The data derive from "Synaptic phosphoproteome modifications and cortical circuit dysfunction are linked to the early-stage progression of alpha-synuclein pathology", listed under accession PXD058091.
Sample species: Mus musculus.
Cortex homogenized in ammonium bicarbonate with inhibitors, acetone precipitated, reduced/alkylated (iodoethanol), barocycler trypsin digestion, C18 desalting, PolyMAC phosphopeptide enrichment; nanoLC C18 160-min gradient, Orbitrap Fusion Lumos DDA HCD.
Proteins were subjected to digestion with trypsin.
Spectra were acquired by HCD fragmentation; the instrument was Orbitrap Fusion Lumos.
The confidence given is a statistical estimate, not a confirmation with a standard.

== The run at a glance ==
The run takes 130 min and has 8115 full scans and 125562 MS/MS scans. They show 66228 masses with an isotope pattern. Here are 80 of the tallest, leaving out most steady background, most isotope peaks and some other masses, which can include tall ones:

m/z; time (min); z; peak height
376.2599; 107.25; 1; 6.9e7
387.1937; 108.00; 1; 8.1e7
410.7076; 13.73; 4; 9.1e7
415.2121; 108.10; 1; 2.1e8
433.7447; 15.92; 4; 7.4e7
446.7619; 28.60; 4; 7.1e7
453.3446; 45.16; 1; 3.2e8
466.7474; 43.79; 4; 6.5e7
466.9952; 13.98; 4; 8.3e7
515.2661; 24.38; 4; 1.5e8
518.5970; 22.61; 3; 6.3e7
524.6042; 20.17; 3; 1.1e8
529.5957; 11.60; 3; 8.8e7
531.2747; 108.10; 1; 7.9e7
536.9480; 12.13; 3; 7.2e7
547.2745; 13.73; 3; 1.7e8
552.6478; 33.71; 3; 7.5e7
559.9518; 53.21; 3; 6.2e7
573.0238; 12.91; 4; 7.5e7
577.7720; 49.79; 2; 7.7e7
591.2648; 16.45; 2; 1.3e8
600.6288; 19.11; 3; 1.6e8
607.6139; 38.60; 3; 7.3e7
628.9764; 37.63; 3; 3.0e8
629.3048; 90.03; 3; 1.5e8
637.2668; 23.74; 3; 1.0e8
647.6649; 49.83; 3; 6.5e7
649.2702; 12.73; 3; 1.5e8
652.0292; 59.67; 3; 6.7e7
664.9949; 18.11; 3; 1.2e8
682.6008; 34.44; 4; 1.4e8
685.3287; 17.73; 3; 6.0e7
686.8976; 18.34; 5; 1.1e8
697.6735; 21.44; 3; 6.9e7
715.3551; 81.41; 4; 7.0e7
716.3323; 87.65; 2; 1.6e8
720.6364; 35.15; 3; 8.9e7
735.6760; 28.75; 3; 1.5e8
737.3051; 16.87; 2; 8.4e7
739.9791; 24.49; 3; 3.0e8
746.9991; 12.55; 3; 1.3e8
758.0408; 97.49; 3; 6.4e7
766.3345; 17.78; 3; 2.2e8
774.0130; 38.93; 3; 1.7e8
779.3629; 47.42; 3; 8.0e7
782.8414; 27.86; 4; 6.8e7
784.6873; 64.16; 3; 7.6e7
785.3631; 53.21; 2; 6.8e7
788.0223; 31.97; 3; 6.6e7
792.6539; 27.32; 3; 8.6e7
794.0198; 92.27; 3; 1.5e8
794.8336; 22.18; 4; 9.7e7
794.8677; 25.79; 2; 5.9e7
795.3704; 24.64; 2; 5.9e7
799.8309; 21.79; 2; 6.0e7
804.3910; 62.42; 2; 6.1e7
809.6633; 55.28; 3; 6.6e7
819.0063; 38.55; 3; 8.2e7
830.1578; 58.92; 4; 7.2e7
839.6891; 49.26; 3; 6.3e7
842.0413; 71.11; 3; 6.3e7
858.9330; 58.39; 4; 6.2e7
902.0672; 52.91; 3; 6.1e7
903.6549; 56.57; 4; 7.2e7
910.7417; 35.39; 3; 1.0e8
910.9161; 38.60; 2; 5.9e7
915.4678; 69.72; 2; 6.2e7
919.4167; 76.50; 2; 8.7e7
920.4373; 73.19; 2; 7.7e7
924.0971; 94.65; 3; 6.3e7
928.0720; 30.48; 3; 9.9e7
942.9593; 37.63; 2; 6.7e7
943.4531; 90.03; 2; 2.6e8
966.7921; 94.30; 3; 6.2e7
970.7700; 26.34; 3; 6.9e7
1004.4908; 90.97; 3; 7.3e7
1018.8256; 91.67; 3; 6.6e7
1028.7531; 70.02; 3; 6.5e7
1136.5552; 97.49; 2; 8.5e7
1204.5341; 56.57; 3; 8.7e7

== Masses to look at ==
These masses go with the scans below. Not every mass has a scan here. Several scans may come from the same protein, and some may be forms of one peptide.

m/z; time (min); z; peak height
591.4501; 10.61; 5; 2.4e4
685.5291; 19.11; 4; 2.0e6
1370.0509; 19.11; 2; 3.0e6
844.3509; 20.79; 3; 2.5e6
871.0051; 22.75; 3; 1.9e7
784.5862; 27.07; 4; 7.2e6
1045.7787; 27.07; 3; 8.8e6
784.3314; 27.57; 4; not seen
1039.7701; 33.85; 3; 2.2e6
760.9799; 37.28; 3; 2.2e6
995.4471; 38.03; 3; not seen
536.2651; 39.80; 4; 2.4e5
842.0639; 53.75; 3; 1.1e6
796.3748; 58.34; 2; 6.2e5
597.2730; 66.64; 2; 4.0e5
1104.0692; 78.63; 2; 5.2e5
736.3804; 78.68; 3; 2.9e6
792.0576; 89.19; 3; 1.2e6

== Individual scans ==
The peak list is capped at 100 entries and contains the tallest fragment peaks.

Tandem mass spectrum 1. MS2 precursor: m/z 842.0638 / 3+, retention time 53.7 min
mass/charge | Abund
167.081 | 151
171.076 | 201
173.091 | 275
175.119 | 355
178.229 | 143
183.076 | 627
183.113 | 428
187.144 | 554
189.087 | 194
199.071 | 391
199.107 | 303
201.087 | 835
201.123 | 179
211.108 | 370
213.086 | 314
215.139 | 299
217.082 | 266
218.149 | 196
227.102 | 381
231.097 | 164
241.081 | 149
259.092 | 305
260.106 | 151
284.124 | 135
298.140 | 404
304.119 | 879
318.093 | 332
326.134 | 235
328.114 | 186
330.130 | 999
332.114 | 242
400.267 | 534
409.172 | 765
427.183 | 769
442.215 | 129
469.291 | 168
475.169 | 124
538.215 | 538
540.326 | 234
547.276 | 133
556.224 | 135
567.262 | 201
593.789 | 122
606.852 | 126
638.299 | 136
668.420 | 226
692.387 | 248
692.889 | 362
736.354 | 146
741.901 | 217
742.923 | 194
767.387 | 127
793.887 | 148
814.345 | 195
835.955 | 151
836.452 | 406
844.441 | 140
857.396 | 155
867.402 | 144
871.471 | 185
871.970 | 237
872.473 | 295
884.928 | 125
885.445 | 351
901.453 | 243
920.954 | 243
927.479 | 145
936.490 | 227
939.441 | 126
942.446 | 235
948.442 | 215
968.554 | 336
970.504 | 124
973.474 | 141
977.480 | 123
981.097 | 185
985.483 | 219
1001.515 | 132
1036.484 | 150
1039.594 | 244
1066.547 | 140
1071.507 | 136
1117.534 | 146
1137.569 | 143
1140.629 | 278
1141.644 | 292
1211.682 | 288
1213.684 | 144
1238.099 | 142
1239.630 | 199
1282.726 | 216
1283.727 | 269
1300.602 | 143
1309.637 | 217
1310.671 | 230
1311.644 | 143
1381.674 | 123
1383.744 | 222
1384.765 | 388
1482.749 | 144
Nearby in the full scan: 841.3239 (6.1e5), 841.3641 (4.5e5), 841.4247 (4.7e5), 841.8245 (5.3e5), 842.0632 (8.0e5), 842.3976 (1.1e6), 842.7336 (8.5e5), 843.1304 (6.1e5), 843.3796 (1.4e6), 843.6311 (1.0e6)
Proposed sequence: (pyro)-QVDTEEAGMVTAATASNVKAS(ph)PKR [99%]
Peak labels: y(1) (175.119), a(2) (183.113), b(2) (211.108), internal-AGM (260.106), a(3) (298.140), b(3) (326.134), internal-EEA (330.130), y(3) (400.267), b(4)-H2O (409.172), b(4) (427.183), y(4)-H3PO4 (469.291), internal-DTEE (475.169), b(5)-H2O (538.215), y(5)-H3PO4 (540.326), b(5) (556.224), y(4) (567.262), y(5) (638.299), y(6)-H3PO4 (668.420), y(14)-H3PO4++ (692.387), y(14)-H3PO4++ isotope (692.889), y(17)-H3PO4++ (835.955), y(18)-H3PO4++ (871.471), y(18)-H3PO4++ isotope (871.970), y(18)-H3PO4++ 2nd isotope (872.473), y(17)++ (884.928), y(9)-H3PO4 (968.554), y(10)-H3PO4 (1039.594), y(9) (1066.547), y(10) (1137.569), y(11)-H3PO4 (1140.629), y(12)-H3PO4 (1211.682), y(13)-H3PO4 (1282.726), y(13)-H3PO4 isotope (1283.727), y(12) (1309.637), y(14)-H3PO4 (1383.744)

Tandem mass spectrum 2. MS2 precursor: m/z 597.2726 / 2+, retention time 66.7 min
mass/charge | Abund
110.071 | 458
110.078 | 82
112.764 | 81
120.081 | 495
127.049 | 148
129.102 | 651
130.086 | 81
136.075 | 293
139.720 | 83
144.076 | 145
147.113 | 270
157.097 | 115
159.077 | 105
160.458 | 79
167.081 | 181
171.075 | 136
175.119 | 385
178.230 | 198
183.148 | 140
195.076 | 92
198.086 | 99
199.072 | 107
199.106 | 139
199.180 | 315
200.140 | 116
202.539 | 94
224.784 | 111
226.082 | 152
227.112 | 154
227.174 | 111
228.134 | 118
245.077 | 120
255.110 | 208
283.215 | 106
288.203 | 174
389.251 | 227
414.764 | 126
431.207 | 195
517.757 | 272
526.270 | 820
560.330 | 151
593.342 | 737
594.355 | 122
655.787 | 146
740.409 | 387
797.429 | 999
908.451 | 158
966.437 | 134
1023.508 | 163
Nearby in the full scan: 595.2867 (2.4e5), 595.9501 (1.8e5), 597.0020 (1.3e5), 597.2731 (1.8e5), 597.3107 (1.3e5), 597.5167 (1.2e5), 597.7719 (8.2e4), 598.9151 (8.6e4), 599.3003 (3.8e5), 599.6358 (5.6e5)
Proposed sequence: TS(ph)QGFGFTLR [75%] or T(ph)SQGFGFTLR [25%]
The peaks do not settle the modification site.
Peak labels, assuming the first: imm. F (120.081), b(2)-H3PO4 (171.075), y(1) (175.119), y(2) (288.203), y(3) (389.251), y(5) (593.342), y(6) (740.409), y(7) (797.429)

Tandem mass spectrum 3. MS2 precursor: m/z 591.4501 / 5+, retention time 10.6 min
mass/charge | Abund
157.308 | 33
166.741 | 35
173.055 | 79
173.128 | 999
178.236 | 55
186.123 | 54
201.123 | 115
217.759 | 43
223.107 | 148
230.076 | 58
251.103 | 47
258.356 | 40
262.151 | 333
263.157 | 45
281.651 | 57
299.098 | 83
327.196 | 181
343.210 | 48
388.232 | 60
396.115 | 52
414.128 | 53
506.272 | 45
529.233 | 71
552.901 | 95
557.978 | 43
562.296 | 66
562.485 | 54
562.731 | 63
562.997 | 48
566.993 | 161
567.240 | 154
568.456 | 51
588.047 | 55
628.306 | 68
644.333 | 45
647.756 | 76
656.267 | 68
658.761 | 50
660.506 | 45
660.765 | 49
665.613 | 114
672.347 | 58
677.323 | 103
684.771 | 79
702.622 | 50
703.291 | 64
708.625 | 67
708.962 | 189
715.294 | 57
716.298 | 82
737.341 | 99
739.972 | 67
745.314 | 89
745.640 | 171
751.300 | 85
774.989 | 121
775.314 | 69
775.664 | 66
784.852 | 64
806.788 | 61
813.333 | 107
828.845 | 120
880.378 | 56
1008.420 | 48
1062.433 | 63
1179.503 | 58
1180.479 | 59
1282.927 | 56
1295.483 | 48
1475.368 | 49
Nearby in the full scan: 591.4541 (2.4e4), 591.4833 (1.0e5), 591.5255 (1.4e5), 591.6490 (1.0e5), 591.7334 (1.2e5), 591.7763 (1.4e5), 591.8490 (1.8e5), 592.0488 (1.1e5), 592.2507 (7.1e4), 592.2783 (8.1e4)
Proposed sequence: SLNGGSDAQESNHPQHNGDSN(deam)EDGKDSR [75%] or SLNGGSDAQESNHPQHN(deam)GDSNEDGKDSR [20%]
The peaks do not settle the modification site.
Peak labels, assuming the first: internal-GD (173.055), a(2) (173.128), internal-GK (186.123), b(2) (201.123), y(2) (262.151), y(5)++ (281.651), y(15)+++ (552.901), y(5) (562.296), prec-NH3^5 (588.047), y(12)++ (647.756), y(18)+++ (665.613), y(6) (677.323), y(19)+++ (708.625), y(13)++ (716.298), y(20)+++ (751.300), y(21)+++ (774.989), y(22)+++ (813.333), y(15)++ (828.845), y(9) (1008.420), y(19)++ (1062.433), y(11) (1180.479)

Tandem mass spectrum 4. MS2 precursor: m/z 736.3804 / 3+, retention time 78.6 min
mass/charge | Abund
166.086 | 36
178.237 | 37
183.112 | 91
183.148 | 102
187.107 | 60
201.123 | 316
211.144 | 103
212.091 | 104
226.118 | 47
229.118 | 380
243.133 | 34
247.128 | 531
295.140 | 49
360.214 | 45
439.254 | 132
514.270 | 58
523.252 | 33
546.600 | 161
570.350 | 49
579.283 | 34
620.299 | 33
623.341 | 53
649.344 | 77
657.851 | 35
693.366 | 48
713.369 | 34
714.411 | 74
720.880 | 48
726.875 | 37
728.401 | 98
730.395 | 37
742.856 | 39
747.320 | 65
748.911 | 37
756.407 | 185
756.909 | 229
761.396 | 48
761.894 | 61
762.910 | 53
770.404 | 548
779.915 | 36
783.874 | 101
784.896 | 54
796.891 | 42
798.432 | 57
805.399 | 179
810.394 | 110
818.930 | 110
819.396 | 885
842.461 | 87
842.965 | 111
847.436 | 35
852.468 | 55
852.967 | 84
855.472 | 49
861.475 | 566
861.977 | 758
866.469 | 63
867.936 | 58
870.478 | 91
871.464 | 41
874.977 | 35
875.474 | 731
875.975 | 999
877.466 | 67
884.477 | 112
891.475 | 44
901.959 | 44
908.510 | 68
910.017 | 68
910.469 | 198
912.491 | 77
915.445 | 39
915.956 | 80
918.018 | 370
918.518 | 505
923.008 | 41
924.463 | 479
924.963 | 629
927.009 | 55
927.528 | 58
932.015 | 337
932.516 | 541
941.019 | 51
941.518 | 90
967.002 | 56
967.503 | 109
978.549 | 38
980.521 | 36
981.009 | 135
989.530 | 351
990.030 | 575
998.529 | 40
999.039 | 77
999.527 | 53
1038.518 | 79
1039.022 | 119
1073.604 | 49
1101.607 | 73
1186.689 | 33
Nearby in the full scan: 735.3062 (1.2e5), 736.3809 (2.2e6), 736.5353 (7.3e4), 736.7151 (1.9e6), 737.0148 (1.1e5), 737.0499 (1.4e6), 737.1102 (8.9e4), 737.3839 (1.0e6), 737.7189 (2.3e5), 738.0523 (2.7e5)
Proposed sequence: GPAS(ph)PTRPAAPRPTEAPLLDL [95%]
Peak labels: b(3) (226.118), y(2)-H2O (229.118), y(2) (247.128), b(4)-H3PO4 (295.140), y(3) (360.214), internal-PLLD (439.254), y(5) (570.350), b(12)++ (620.299), b(7)-H3PO4 (649.344), b(7) (747.320), b(16)-H3PO4++ (770.404), b(15)++ (783.874), b(16)-H2O++ (810.394), b(17)-H3PO4++ (818.930), b(16)++ (819.396), y(8) (871.464), b(18)-H3PO4++ (875.474), b(18)-H3PO4++ isotope (875.975), b(18)-H2O++ (915.445), b(18)-NH3++ (915.956), b(18)++ (924.463), b(18)++ isotope (924.963), b(19)-H3PO4++ (932.015), b(19)-H3PO4++ isotope (932.516), b(19)++ (981.009), b(20)-H3PO4++ (989.530), b(20)-H3PO4++ isotope (990.030), b(20)++ (1038.518), b(20)++ isotope (1039.022)

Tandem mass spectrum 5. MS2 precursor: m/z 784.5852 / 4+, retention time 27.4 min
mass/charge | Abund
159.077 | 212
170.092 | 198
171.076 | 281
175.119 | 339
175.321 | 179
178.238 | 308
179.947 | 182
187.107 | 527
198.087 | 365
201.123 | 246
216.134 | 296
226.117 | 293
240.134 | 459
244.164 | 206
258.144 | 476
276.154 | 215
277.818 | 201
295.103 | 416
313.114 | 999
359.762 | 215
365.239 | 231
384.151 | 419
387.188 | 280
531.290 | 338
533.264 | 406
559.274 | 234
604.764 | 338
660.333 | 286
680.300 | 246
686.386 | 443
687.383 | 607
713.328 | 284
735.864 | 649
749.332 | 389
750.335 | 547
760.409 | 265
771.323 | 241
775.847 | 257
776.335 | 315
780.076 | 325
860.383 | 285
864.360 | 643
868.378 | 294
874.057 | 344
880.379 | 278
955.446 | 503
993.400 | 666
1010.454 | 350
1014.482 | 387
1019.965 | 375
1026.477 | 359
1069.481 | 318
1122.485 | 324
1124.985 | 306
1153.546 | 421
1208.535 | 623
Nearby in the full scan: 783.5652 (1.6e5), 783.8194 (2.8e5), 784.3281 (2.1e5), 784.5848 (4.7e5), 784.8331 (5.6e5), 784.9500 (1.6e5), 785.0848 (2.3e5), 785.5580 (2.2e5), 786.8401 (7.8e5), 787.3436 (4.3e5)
Proposed sequence: QSNASSDVEVEEKET(ph)NVSKEDTDQEEK selected as M+1 [65%] or QSNASS(ph)DVEVEEKETNVSKEDTDQEEK selected as M+1 [10%] or QSNAS(ph)SDVEVEEKETNVSKEDTDQEEK selected as M+1 [10%]
The peaks do not settle the modification site.
Peak labels, assuming the first: b(2)-H2O (198.087), y(2)-H2O (258.144), y(2) (276.154), b(3)-NH3 (313.114), b(4)-NH3 (384.151), y(3)-H2O (387.188), y(4) (533.264), y(10)++ (604.764), y(6) (749.332), y(6) isotope (750.335), b(8)-H2O (771.323), prec-NH3++++ (780.076), y(7) (864.360), y(8) (993.400), y(17)-H3PO4++ (1010.454), y(10) (1208.535)

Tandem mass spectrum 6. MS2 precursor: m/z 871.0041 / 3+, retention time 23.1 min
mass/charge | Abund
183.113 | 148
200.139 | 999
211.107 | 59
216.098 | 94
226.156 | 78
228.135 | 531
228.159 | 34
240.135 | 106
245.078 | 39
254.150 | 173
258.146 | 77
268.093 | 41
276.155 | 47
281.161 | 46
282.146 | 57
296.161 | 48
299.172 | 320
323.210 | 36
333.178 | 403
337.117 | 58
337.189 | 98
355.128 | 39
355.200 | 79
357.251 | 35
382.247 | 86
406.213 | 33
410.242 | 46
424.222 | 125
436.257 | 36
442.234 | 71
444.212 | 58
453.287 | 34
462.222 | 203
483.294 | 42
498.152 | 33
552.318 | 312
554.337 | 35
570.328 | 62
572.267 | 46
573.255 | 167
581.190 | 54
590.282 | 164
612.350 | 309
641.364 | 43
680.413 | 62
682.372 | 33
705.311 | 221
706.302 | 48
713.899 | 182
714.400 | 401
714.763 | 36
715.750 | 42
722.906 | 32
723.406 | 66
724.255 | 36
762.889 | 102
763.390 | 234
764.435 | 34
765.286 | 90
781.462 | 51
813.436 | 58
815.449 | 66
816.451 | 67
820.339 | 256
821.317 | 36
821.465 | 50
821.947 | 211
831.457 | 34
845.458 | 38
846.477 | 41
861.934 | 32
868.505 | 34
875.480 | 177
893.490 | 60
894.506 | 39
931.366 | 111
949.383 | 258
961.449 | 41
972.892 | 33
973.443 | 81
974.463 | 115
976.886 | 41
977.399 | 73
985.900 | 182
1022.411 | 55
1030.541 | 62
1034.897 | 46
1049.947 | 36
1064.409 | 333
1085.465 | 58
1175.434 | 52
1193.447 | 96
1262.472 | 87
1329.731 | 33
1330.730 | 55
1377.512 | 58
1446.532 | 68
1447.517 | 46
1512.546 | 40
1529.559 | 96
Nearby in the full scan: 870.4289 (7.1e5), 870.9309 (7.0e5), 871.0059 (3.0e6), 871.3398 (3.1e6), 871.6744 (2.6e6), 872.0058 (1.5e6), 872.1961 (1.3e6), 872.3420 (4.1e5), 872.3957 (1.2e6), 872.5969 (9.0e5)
Proposed sequence: NLAKPGVTSTS(ph)DS(ph)EDEDDQEGEK [35%] or NLAKPGVTST(ph)SDS(ph)EDEDDQEGEK [25%] or NLAKPGVTS(ph)TSDS(ph)EDEDDQEGEK [20%] or NLAKPGVTST(ph)S(ph)DSEDEDDQEGEK [5%]
The peaks do not settle the modification site.
Peak labels, assuming the first: a(2) (200.139), b(2)-NH3 (211.107), internal-KP (226.156), b(2) (228.135), internal-ED (245.078), b(5)-NH3++ (254.150), y(2)-H2O (258.146), y(2) (276.155), b(3)-H2O (281.161), b(3)-NH3 (282.146), b(3) (299.172), y(3) (333.178), internal-PGVT (355.200), internal-KPGV (382.247), b(4)-NH3 (410.242), internal-PGVTS (442.234), y(4)-H2O (444.212), y(4) (462.222), y(5)-H2O (572.267), y(5)-NH3 (573.255), y(5) (590.282), b(7) (680.413), y(6) (705.311), b(8)-NH3 (764.435), b(8) (781.462), y(7) (820.339), b(9) (868.505), y(8)-H2O (931.366), y(8) (949.383), y(9) (1064.409), y(10)-H2O (1175.434), y(10) (1193.447), y(11)-H3PO4 (1262.472), y(12)-H3PO4 (1377.512)

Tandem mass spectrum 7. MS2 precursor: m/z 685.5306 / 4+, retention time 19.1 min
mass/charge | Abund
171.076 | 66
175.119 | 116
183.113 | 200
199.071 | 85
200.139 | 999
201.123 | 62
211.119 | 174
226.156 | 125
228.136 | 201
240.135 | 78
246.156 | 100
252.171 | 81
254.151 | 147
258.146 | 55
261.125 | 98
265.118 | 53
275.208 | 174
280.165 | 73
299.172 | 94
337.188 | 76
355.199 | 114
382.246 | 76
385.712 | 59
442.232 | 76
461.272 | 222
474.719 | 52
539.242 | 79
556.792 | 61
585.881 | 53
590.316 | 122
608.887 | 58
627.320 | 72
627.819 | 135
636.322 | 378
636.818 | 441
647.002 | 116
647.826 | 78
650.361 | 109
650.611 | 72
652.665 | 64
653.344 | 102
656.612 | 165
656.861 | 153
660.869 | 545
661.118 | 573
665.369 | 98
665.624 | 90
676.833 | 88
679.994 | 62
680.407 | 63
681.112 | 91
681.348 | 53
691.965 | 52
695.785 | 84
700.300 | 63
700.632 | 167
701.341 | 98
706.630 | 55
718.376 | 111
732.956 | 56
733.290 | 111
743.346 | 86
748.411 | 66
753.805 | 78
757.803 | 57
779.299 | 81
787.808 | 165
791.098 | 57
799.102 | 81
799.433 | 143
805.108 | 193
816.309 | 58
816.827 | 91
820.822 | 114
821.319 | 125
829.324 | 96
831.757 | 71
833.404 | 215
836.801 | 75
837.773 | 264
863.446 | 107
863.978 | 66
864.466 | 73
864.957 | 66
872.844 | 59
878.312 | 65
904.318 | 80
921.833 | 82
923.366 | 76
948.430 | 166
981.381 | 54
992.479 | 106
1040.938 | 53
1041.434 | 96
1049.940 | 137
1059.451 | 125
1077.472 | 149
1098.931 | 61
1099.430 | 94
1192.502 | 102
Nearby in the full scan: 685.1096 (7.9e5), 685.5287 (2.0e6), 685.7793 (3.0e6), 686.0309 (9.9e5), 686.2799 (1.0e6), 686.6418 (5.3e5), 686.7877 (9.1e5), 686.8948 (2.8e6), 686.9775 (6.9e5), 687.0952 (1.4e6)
Proposed sequence: NLAKPGVTSTS(ph)DS(ph)EDEDDQEGEKK [65%] or NLAKPGVTS(ph)TSDS(ph)EDEDDQEGEKK [10%] or NLAKPGVT(ph)STSDS(ph)EDEDDQEGEKK [10%] or NLAKPGVTST(ph)SDS(ph)EDEDDQEGEKK [5%]
The peaks do not settle the modification site.
Peak labels, assuming the first: a(2) (200.139), b(2) (228.136), internal-GVT-H2O (240.135), b(5)-NH3++ (254.151), internal-GVT (258.146), y(2) (275.208), b(3) (299.172), internal-PGVT (355.199), internal-KPGV (382.246), internal-PGVTS (442.232), y(4) (461.272), y(8)++ (474.719), y(9)++ (539.242), y(5) (590.316), b(7) (680.407), y(12)-H3PO4++ (695.785), y(6)-NH3 (701.341), y(6) (718.376), y(7) (833.404), y(14)-H3PO4++ (836.801), y(8) (948.430), y(9) (1077.472), y(10) (1192.502)

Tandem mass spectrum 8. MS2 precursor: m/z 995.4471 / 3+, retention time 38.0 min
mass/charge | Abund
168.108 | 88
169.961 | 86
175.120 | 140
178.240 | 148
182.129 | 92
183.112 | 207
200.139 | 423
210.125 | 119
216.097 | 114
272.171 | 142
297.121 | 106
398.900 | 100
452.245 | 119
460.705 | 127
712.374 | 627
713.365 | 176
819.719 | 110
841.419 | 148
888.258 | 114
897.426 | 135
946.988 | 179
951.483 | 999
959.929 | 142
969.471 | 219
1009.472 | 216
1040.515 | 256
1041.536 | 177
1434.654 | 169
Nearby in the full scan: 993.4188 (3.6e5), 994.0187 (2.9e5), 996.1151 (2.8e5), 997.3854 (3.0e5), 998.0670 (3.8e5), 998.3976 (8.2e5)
Proposed sequence: QVLEGQSQVVEDAS(ph)PC(cam)HAQEPQSQPR [75%] or QVLEGQS(ph)QVVEDASPC(cam)HAQEPQSQPR [15%]
The peaks do not settle the modification site.
Peak labels, assuming the first: y(1) (175.120), a(2) (200.139), b(2)-H2O (210.125), internal-QS (216.097), y(2) (272.171), b(4)-H2O (452.245), y(6) (712.374), y(7) (841.419), b(9)-H2O (951.483), y(8) (969.471), y(9) (1040.515), y(12) (1434.654)

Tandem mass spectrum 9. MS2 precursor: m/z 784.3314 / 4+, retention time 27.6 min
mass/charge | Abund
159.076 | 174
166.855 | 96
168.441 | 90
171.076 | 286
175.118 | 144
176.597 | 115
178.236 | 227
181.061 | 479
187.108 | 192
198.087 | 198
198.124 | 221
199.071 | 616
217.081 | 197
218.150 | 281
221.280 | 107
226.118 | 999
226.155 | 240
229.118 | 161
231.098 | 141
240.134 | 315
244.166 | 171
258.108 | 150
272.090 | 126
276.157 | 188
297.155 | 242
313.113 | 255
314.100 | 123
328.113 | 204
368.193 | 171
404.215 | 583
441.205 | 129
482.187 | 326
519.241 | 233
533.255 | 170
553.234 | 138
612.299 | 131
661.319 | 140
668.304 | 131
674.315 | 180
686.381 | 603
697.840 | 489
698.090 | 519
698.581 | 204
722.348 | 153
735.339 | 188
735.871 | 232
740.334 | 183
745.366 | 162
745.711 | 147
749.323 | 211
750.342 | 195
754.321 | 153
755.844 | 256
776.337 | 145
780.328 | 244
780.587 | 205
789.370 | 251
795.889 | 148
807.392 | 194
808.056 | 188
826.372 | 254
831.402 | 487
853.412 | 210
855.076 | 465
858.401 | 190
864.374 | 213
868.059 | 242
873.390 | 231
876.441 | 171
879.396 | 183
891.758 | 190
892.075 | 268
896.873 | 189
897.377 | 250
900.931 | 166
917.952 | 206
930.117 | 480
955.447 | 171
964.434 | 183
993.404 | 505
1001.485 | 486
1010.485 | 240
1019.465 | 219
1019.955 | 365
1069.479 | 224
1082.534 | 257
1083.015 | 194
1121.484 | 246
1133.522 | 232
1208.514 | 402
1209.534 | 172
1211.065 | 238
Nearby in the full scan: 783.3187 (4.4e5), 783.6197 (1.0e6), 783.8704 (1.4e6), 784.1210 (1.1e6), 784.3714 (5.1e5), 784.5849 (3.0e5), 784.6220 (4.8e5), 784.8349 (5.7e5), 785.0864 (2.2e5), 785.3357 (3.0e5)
Proposed sequence: QSNAS(ph)SDVEVEEKETNVSKEDTDQEEK [55%] or QSNASS(ph)DVEVEEKETNVSKEDTDQEEK [30%]
The peaks do not settle the modification site.
Peak labels, assuming the first: b(2)-H2O (198.087), b(2)-NH3 (199.071), y(2) (276.157), b(3)-NH3 (313.113), y(4) (533.255), y(6) (749.323), y(14)++ (826.372), y(7) (864.374), y(8) (993.404), y(17)++ (1019.465), y(9) (1121.484), y(19)++ (1133.522), y(10) (1208.514)

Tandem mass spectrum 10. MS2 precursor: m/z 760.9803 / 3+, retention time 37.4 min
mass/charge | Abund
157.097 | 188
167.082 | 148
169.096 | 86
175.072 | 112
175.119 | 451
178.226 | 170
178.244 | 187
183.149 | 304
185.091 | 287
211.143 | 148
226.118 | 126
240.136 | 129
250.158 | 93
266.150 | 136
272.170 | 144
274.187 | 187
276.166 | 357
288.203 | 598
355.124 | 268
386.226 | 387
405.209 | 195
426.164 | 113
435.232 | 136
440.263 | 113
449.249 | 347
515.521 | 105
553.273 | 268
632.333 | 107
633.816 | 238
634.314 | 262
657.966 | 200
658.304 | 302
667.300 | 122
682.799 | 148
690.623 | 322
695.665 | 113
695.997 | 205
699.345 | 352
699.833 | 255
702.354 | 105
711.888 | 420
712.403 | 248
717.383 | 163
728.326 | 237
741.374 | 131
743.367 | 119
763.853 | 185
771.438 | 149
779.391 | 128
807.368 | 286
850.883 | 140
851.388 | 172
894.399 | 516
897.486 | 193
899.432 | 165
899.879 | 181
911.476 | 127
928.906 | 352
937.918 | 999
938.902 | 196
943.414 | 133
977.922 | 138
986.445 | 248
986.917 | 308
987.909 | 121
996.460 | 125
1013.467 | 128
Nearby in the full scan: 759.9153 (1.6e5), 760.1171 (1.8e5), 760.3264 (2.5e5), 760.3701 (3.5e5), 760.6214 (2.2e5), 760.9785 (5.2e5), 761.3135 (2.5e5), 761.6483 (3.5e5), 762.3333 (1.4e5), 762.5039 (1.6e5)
Proposed sequence: LPSSSSEMGS(ph)QDGS(ph)PLRETR [75%] or LPSSSS(ph)EMGSQDGS(ph)PLRETR [5%]
The peaks do not settle the modification site.
Peak labels, assuming the first: y(1) (175.119), a(2) (183.149), b(2) (211.143), y(2) (276.166), y(6)++ (386.226), y(3) (405.209), y(8)-H3PO4++ (449.249), y(12)-H3PO4++ (682.799), prec-H3PO4+++ (728.326), y(6) (771.438), y(8)-H3PO4 (897.486), y(16)-H3PO4++ (899.879), y(18)-H3PO4++ (986.917)

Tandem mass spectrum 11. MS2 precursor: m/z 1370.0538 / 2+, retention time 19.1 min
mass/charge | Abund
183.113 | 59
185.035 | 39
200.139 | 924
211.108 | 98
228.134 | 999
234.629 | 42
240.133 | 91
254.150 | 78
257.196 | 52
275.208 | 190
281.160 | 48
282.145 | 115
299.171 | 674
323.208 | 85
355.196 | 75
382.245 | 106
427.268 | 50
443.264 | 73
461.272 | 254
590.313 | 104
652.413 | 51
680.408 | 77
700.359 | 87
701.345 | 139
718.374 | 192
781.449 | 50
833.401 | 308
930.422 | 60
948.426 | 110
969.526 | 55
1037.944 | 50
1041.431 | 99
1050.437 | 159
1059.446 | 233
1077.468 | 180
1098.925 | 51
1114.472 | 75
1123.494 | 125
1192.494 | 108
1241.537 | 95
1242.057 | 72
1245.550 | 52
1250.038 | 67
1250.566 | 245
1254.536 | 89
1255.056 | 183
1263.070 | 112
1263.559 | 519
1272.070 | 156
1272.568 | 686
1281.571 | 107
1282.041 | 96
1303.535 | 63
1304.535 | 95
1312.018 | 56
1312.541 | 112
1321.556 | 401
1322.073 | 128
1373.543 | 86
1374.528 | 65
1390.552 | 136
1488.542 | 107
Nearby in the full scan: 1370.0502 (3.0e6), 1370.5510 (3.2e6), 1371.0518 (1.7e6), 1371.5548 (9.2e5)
Proposed sequence: NLAKPGVTSTS(ph)DS(ph)EDEDDQEGEKK [50%] or NLAKPGVTS(ph)TSDS(ph)EDEDDQEGEKK [30%] or NLAKPGVTST(ph)SDS(ph)EDEDDQEGEKK [15%]
The peaks do not settle the modification site.
Peak labels, assuming the first: a(2) (200.139), b(2)-NH3 (211.108), b(2) (228.134), internal-PGV (254.150), y(2)-H2O (257.196), y(2) (275.208), b(3)-H2O (281.160), b(3)-NH3 (282.145), b(3) (299.171), internal-PGVT (355.196), internal-KPGV (382.245), b(4) (427.268), y(4)-H2O (443.264), y(4) (461.272), y(5) (590.313), a(7) (652.413), b(7) (680.408), y(6)-H2O (700.359), y(6)-NH3 (701.345), y(6) (718.374), b(8) (781.449), y(7) (833.401), y(8)-H2O (930.422), y(8) (948.426), b(10) (969.526), y(9) (1077.468), y(10) (1192.494), y(11)-H2O (1303.535), y(11)-H2O isotope (1304.535), y(12)-H3PO4 (1390.552), y(12) (1488.542)

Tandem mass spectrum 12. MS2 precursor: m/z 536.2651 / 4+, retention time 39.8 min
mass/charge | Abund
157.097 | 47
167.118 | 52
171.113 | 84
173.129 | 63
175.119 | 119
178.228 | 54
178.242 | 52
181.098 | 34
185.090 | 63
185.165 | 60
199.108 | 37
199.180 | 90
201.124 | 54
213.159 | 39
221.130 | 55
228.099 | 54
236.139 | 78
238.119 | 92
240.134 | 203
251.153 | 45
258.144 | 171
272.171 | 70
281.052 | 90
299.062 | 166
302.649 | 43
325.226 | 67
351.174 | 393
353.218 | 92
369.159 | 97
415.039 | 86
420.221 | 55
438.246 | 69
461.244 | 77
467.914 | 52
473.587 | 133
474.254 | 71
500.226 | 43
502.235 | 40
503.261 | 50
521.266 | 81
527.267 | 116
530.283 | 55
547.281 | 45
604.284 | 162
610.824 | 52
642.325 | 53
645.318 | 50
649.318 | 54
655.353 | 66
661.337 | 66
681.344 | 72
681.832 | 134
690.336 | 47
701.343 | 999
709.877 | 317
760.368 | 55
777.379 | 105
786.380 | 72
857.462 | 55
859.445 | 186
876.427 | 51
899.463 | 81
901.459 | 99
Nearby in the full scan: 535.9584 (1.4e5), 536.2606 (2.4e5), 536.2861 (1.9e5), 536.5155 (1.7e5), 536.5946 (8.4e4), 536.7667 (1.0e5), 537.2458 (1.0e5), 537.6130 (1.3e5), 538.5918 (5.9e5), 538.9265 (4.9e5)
Proposed sequence: TTS(ph)PASVPTAHLIHQTTGSR [40%] or TTSPAS(ph)VPTAHLIHQTTGSR [20%] or TT(ph)SPASVPTAHLIHQTTGSR [15%] or T(ph)TSPASVPTAHLIHQTTGSR [10%]
The peaks do not settle the modification site.
Peak labels, assuming the first: y(1) (175.119), b(2)-H2O (185.090), y(4) (420.221), y(13)+++ (473.587), y(5)-H2O (503.261), y(5) (521.266), y(11)++ (610.824), y(6) (649.318), y(13)++ (709.877), y(7) (786.380), y(8) (899.463)

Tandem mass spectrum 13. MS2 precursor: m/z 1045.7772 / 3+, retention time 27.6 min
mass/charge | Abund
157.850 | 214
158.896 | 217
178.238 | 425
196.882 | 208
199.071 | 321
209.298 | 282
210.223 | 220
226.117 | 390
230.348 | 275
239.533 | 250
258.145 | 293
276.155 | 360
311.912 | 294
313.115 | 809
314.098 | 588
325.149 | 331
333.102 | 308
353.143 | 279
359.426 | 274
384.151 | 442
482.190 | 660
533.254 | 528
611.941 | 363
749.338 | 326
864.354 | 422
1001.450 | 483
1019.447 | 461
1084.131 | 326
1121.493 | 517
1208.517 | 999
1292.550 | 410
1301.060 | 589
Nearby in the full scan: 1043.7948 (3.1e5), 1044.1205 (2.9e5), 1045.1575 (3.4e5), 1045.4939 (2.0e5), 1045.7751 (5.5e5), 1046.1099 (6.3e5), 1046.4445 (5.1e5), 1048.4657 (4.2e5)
Proposed sequence: QSNASS(ph)DVEVEEKETNVSKEDTDQEEK selected as M+1 [40%] or QSNAS(ph)SDVEVEEKETNVSKEDTDQEEK selected as M+1 [35%] or Q(deam)S(ph)NASSDVEVEEKETNVSKEDTDQEEK [5%]
Peak labels, assuming the first: b(2)-NH3 (199.071), y(2)-H2O (258.145), y(2) (276.155), b(3)-NH3 (313.115), b(4)-NH3 (384.151), y(4) (533.254), y(6) (749.338), y(7) (864.354), y(17)++ (1019.447), y(9) (1121.493), y(10) (1208.517), b(23)-H2O++ (1292.550)

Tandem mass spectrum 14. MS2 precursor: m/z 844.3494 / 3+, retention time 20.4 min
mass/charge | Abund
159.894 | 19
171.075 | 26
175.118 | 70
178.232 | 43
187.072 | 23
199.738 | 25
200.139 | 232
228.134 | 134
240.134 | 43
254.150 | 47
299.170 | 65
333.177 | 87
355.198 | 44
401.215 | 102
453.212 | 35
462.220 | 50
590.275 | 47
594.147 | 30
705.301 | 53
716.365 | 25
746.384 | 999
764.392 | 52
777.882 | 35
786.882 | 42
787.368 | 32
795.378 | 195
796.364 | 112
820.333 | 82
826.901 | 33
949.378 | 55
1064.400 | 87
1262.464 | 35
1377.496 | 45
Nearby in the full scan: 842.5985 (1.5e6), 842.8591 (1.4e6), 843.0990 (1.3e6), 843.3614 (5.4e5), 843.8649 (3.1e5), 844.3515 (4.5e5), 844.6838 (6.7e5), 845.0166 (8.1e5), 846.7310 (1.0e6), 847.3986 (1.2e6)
Proposed sequence: NLAKPGVTSTSDS(ph)EDEDDQEGEK [60%] or NLAKPGVTSTS(ph)DSEDEDDQEGEK [15%] or NLAKPGVTS(ph)TSDSEDEDDQEGEK [10%] or NLAKPGVT(ph)STSDSEDEDDQEGEK [10%]
The peaks do not settle the modification site.
Peak labels, assuming the first: a(2) (200.139), b(2) (228.134), b(5)-NH3++ (254.150), b(3) (299.170), y(3) (333.177), internal-PGVT (355.198), y(4) (462.220), y(5) (590.275), y(6) (705.301), y(7) (820.333), y(8) (949.378), y(9) (1064.400), y(11)-H3PO4 (1262.464), y(12)-H3PO4 (1377.496)

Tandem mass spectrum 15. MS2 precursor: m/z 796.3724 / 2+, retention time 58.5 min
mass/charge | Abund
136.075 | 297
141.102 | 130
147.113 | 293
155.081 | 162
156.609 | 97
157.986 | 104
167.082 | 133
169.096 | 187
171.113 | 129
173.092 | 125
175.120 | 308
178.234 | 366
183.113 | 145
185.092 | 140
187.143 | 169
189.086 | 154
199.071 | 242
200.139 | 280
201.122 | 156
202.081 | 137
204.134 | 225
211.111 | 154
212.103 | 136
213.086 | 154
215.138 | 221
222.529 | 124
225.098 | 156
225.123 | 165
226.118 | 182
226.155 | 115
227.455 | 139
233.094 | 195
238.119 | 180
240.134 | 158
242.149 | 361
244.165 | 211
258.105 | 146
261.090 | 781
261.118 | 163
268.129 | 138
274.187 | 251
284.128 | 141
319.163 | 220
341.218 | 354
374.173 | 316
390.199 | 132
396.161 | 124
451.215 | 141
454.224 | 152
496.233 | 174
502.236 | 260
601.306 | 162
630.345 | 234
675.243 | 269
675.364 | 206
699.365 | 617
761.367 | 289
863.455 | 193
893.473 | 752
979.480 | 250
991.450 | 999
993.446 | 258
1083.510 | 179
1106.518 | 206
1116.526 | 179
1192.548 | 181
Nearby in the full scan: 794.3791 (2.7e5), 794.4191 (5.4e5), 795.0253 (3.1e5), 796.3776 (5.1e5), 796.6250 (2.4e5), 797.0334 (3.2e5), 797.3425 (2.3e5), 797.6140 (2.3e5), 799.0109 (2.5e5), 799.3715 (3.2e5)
Proposed sequence: MEIQVPPS(ph)PTDVAK [90%]
Peak labels: y(1) (147.113), y(2)-H2O (200.139), y(2)-NH3 (201.122), a(2) (233.094), b(2) (261.090), internal-IQV (341.218), b(3) (374.173), y(9)++ (496.233), b(4) (502.236), b(5) (601.306), y(6) (630.345), internal-PPS(ph)PTD (675.243), y(7)-H3PO4 (699.365), y(9)-H3PO4 (893.473), y(9) (991.450)

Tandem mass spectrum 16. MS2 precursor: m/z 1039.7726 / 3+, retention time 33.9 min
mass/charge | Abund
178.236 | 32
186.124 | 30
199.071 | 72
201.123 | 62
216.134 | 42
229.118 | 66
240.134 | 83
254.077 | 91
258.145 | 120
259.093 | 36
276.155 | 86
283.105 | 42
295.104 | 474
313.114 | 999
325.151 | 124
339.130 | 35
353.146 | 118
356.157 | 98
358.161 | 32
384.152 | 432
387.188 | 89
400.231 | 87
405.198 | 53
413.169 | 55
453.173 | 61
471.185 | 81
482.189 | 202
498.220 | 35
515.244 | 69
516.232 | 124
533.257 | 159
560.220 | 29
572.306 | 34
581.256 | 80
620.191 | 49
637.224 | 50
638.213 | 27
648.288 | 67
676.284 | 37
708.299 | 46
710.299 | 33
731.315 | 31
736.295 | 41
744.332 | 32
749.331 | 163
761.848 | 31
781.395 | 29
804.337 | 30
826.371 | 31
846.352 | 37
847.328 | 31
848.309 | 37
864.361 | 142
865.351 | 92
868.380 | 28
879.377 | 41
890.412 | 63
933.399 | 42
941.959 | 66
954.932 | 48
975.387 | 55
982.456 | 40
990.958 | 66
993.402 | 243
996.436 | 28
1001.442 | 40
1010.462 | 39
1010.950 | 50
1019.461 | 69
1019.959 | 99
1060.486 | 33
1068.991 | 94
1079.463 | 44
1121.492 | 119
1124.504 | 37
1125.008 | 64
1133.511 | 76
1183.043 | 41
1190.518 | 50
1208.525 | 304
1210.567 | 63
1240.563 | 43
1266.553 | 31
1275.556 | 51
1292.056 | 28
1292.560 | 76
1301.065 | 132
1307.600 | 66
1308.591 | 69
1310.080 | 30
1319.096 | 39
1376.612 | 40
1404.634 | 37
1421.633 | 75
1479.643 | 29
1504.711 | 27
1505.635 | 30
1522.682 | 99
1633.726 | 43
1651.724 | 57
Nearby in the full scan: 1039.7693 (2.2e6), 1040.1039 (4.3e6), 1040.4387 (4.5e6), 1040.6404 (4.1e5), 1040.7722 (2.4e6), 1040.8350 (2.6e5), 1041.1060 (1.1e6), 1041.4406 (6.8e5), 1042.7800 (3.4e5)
Proposed sequence: (pyro)-QSNASS(ph)DVEVEEKETNVSKEDTDQEEK [90%] or (pyro)-QSNAS(ph)SDVEVEEKETNVSKEDTDQEEK [10%]
The peaks do not settle the modification site.
Peak labels, assuming the first: b(2) (199.071), internal-VE-CO (201.123), internal-SK (216.134), internal-VE (229.118), y(2)-H2O (258.145), internal-EE (259.093), y(2) (276.155), b(3)-H2O (295.104), b(3) (313.114), a(4) (356.157), internal-EVE (358.161), b(4) (384.152), y(3)-H2O (387.188), y(3) (405.198), b(5)-H2O (453.173), b(5) (471.185), y(4)-H2O (515.244), y(4)-NH3 (516.232), y(4) (533.257), y(5) (648.288), y(6)-H2O (731.315), y(6) (749.331), y(13)++ (761.848), y(14)++ (826.371), y(7)-H2O (846.352), y(7)-NH3 (847.328), y(7) (864.361), y(15)++ (890.412), y(16)++ (954.932), y(8)-H2O (975.387), y(8) (993.402), y(17)-H2O++ (1010.462), y(17)-NH3++ (1010.950), y(17)++ (1019.461), y(17)++ isotope (1019.959), y(18)-NH3++ (1060.486), y(18)++ (1068.991), y(9) (1121.492), y(19)-H2O++ (1124.504), y(19)-NH3++ (1125.008), y(19)++ (1133.511), y(20)++ (1183.043), y(10)-H2O (1190.518), y(10) (1208.525), y(21)++ (1240.563), y(11) (1307.600), y(12)-NH3 (1404.634), y(12) (1421.633), y(13) (1522.682), y(14)-H2O (1633.726), y(14) (1651.724)

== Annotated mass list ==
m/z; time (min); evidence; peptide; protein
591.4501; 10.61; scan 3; SLNGGSDAQESNHPQHNGDSN(deam)EDGKDSR (site uncertain); Psip1
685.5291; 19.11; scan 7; NLAKPGVTSTS(ph)DS(ph)EDEDDQEGEKK (site uncertain); Psip1
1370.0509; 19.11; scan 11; NLAKPGVTSTS(ph)DS(ph)EDEDDQEGEKK (site uncertain); Psip1
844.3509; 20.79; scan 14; NLAKPGVTSTSDS(ph)EDEDDQEGEK (site uncertain); Psip1
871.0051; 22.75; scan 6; NLAKPGVTSTS(ph)DS(ph)EDEDDQEGEK (site uncertain); Psip1
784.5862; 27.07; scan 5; QSNASSDVEVEEKET(ph)NVSKEDTDQEEK selected as M+1 (site uncertain); Psip1
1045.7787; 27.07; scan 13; QSNASS(ph)DVEVEEKETNVSKEDTDQEEK selected as M+1 (only a guess); Psip1, if the peptide is right
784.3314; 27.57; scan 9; QSNAS(ph)SDVEVEEKETNVSKEDTDQEEK (site uncertain); Psip1
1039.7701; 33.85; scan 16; (pyro)-QSNASS(ph)DVEVEEKETNVSKEDTDQEEK (site uncertain); Psip1
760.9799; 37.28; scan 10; LPSSSSEMGS(ph)QDGS(ph)PLRETR (uncertain); Ggt7, if the peptide is right
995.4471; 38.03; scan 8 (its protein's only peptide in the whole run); QVLEGQSQVVEDAS(ph)PC(cam)HAQEPQSQPR (site uncertain); Accs (rests on one peptide)
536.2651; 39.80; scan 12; TTS(ph)PASVPTAHLIHQTTGSR (site uncertain); Arhgap21
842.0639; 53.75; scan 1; (pyro)-QVDTEEAGMVTAATASNVKAS(ph)PKR; Psip1
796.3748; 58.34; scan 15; MEIQVPPS(ph)PTDVAK; Arhgap21
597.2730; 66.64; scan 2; TS(ph)QGFGFTLR (site uncertain); Arhgap21
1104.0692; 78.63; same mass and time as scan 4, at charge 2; GPAS(ph)PTRPAAPRPTEAPLLDL; Dnm1
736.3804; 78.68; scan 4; GPAS(ph)PTRPAAPRPTEAPLLDL; Dnm1
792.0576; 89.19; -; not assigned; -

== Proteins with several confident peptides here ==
- Scans 1, 3, 5, 6, 7, 9, 11, 14 and 16: 5 peptides of PC4 and SFRS1-interacting protein (Psip1, Q99JF8). These scans cover residues 101-127, 156-179, 262-285 and 475-502 of its 528 residues. Scan 13 may belong here too.
- Scans 2, 12 and 15: 3 peptides of Rho GTPase-activating protein 21 (Arhgap21, Q6DFV3). These scans cover residues 62-71, 242-255 and 313-332 of its 1945 residues.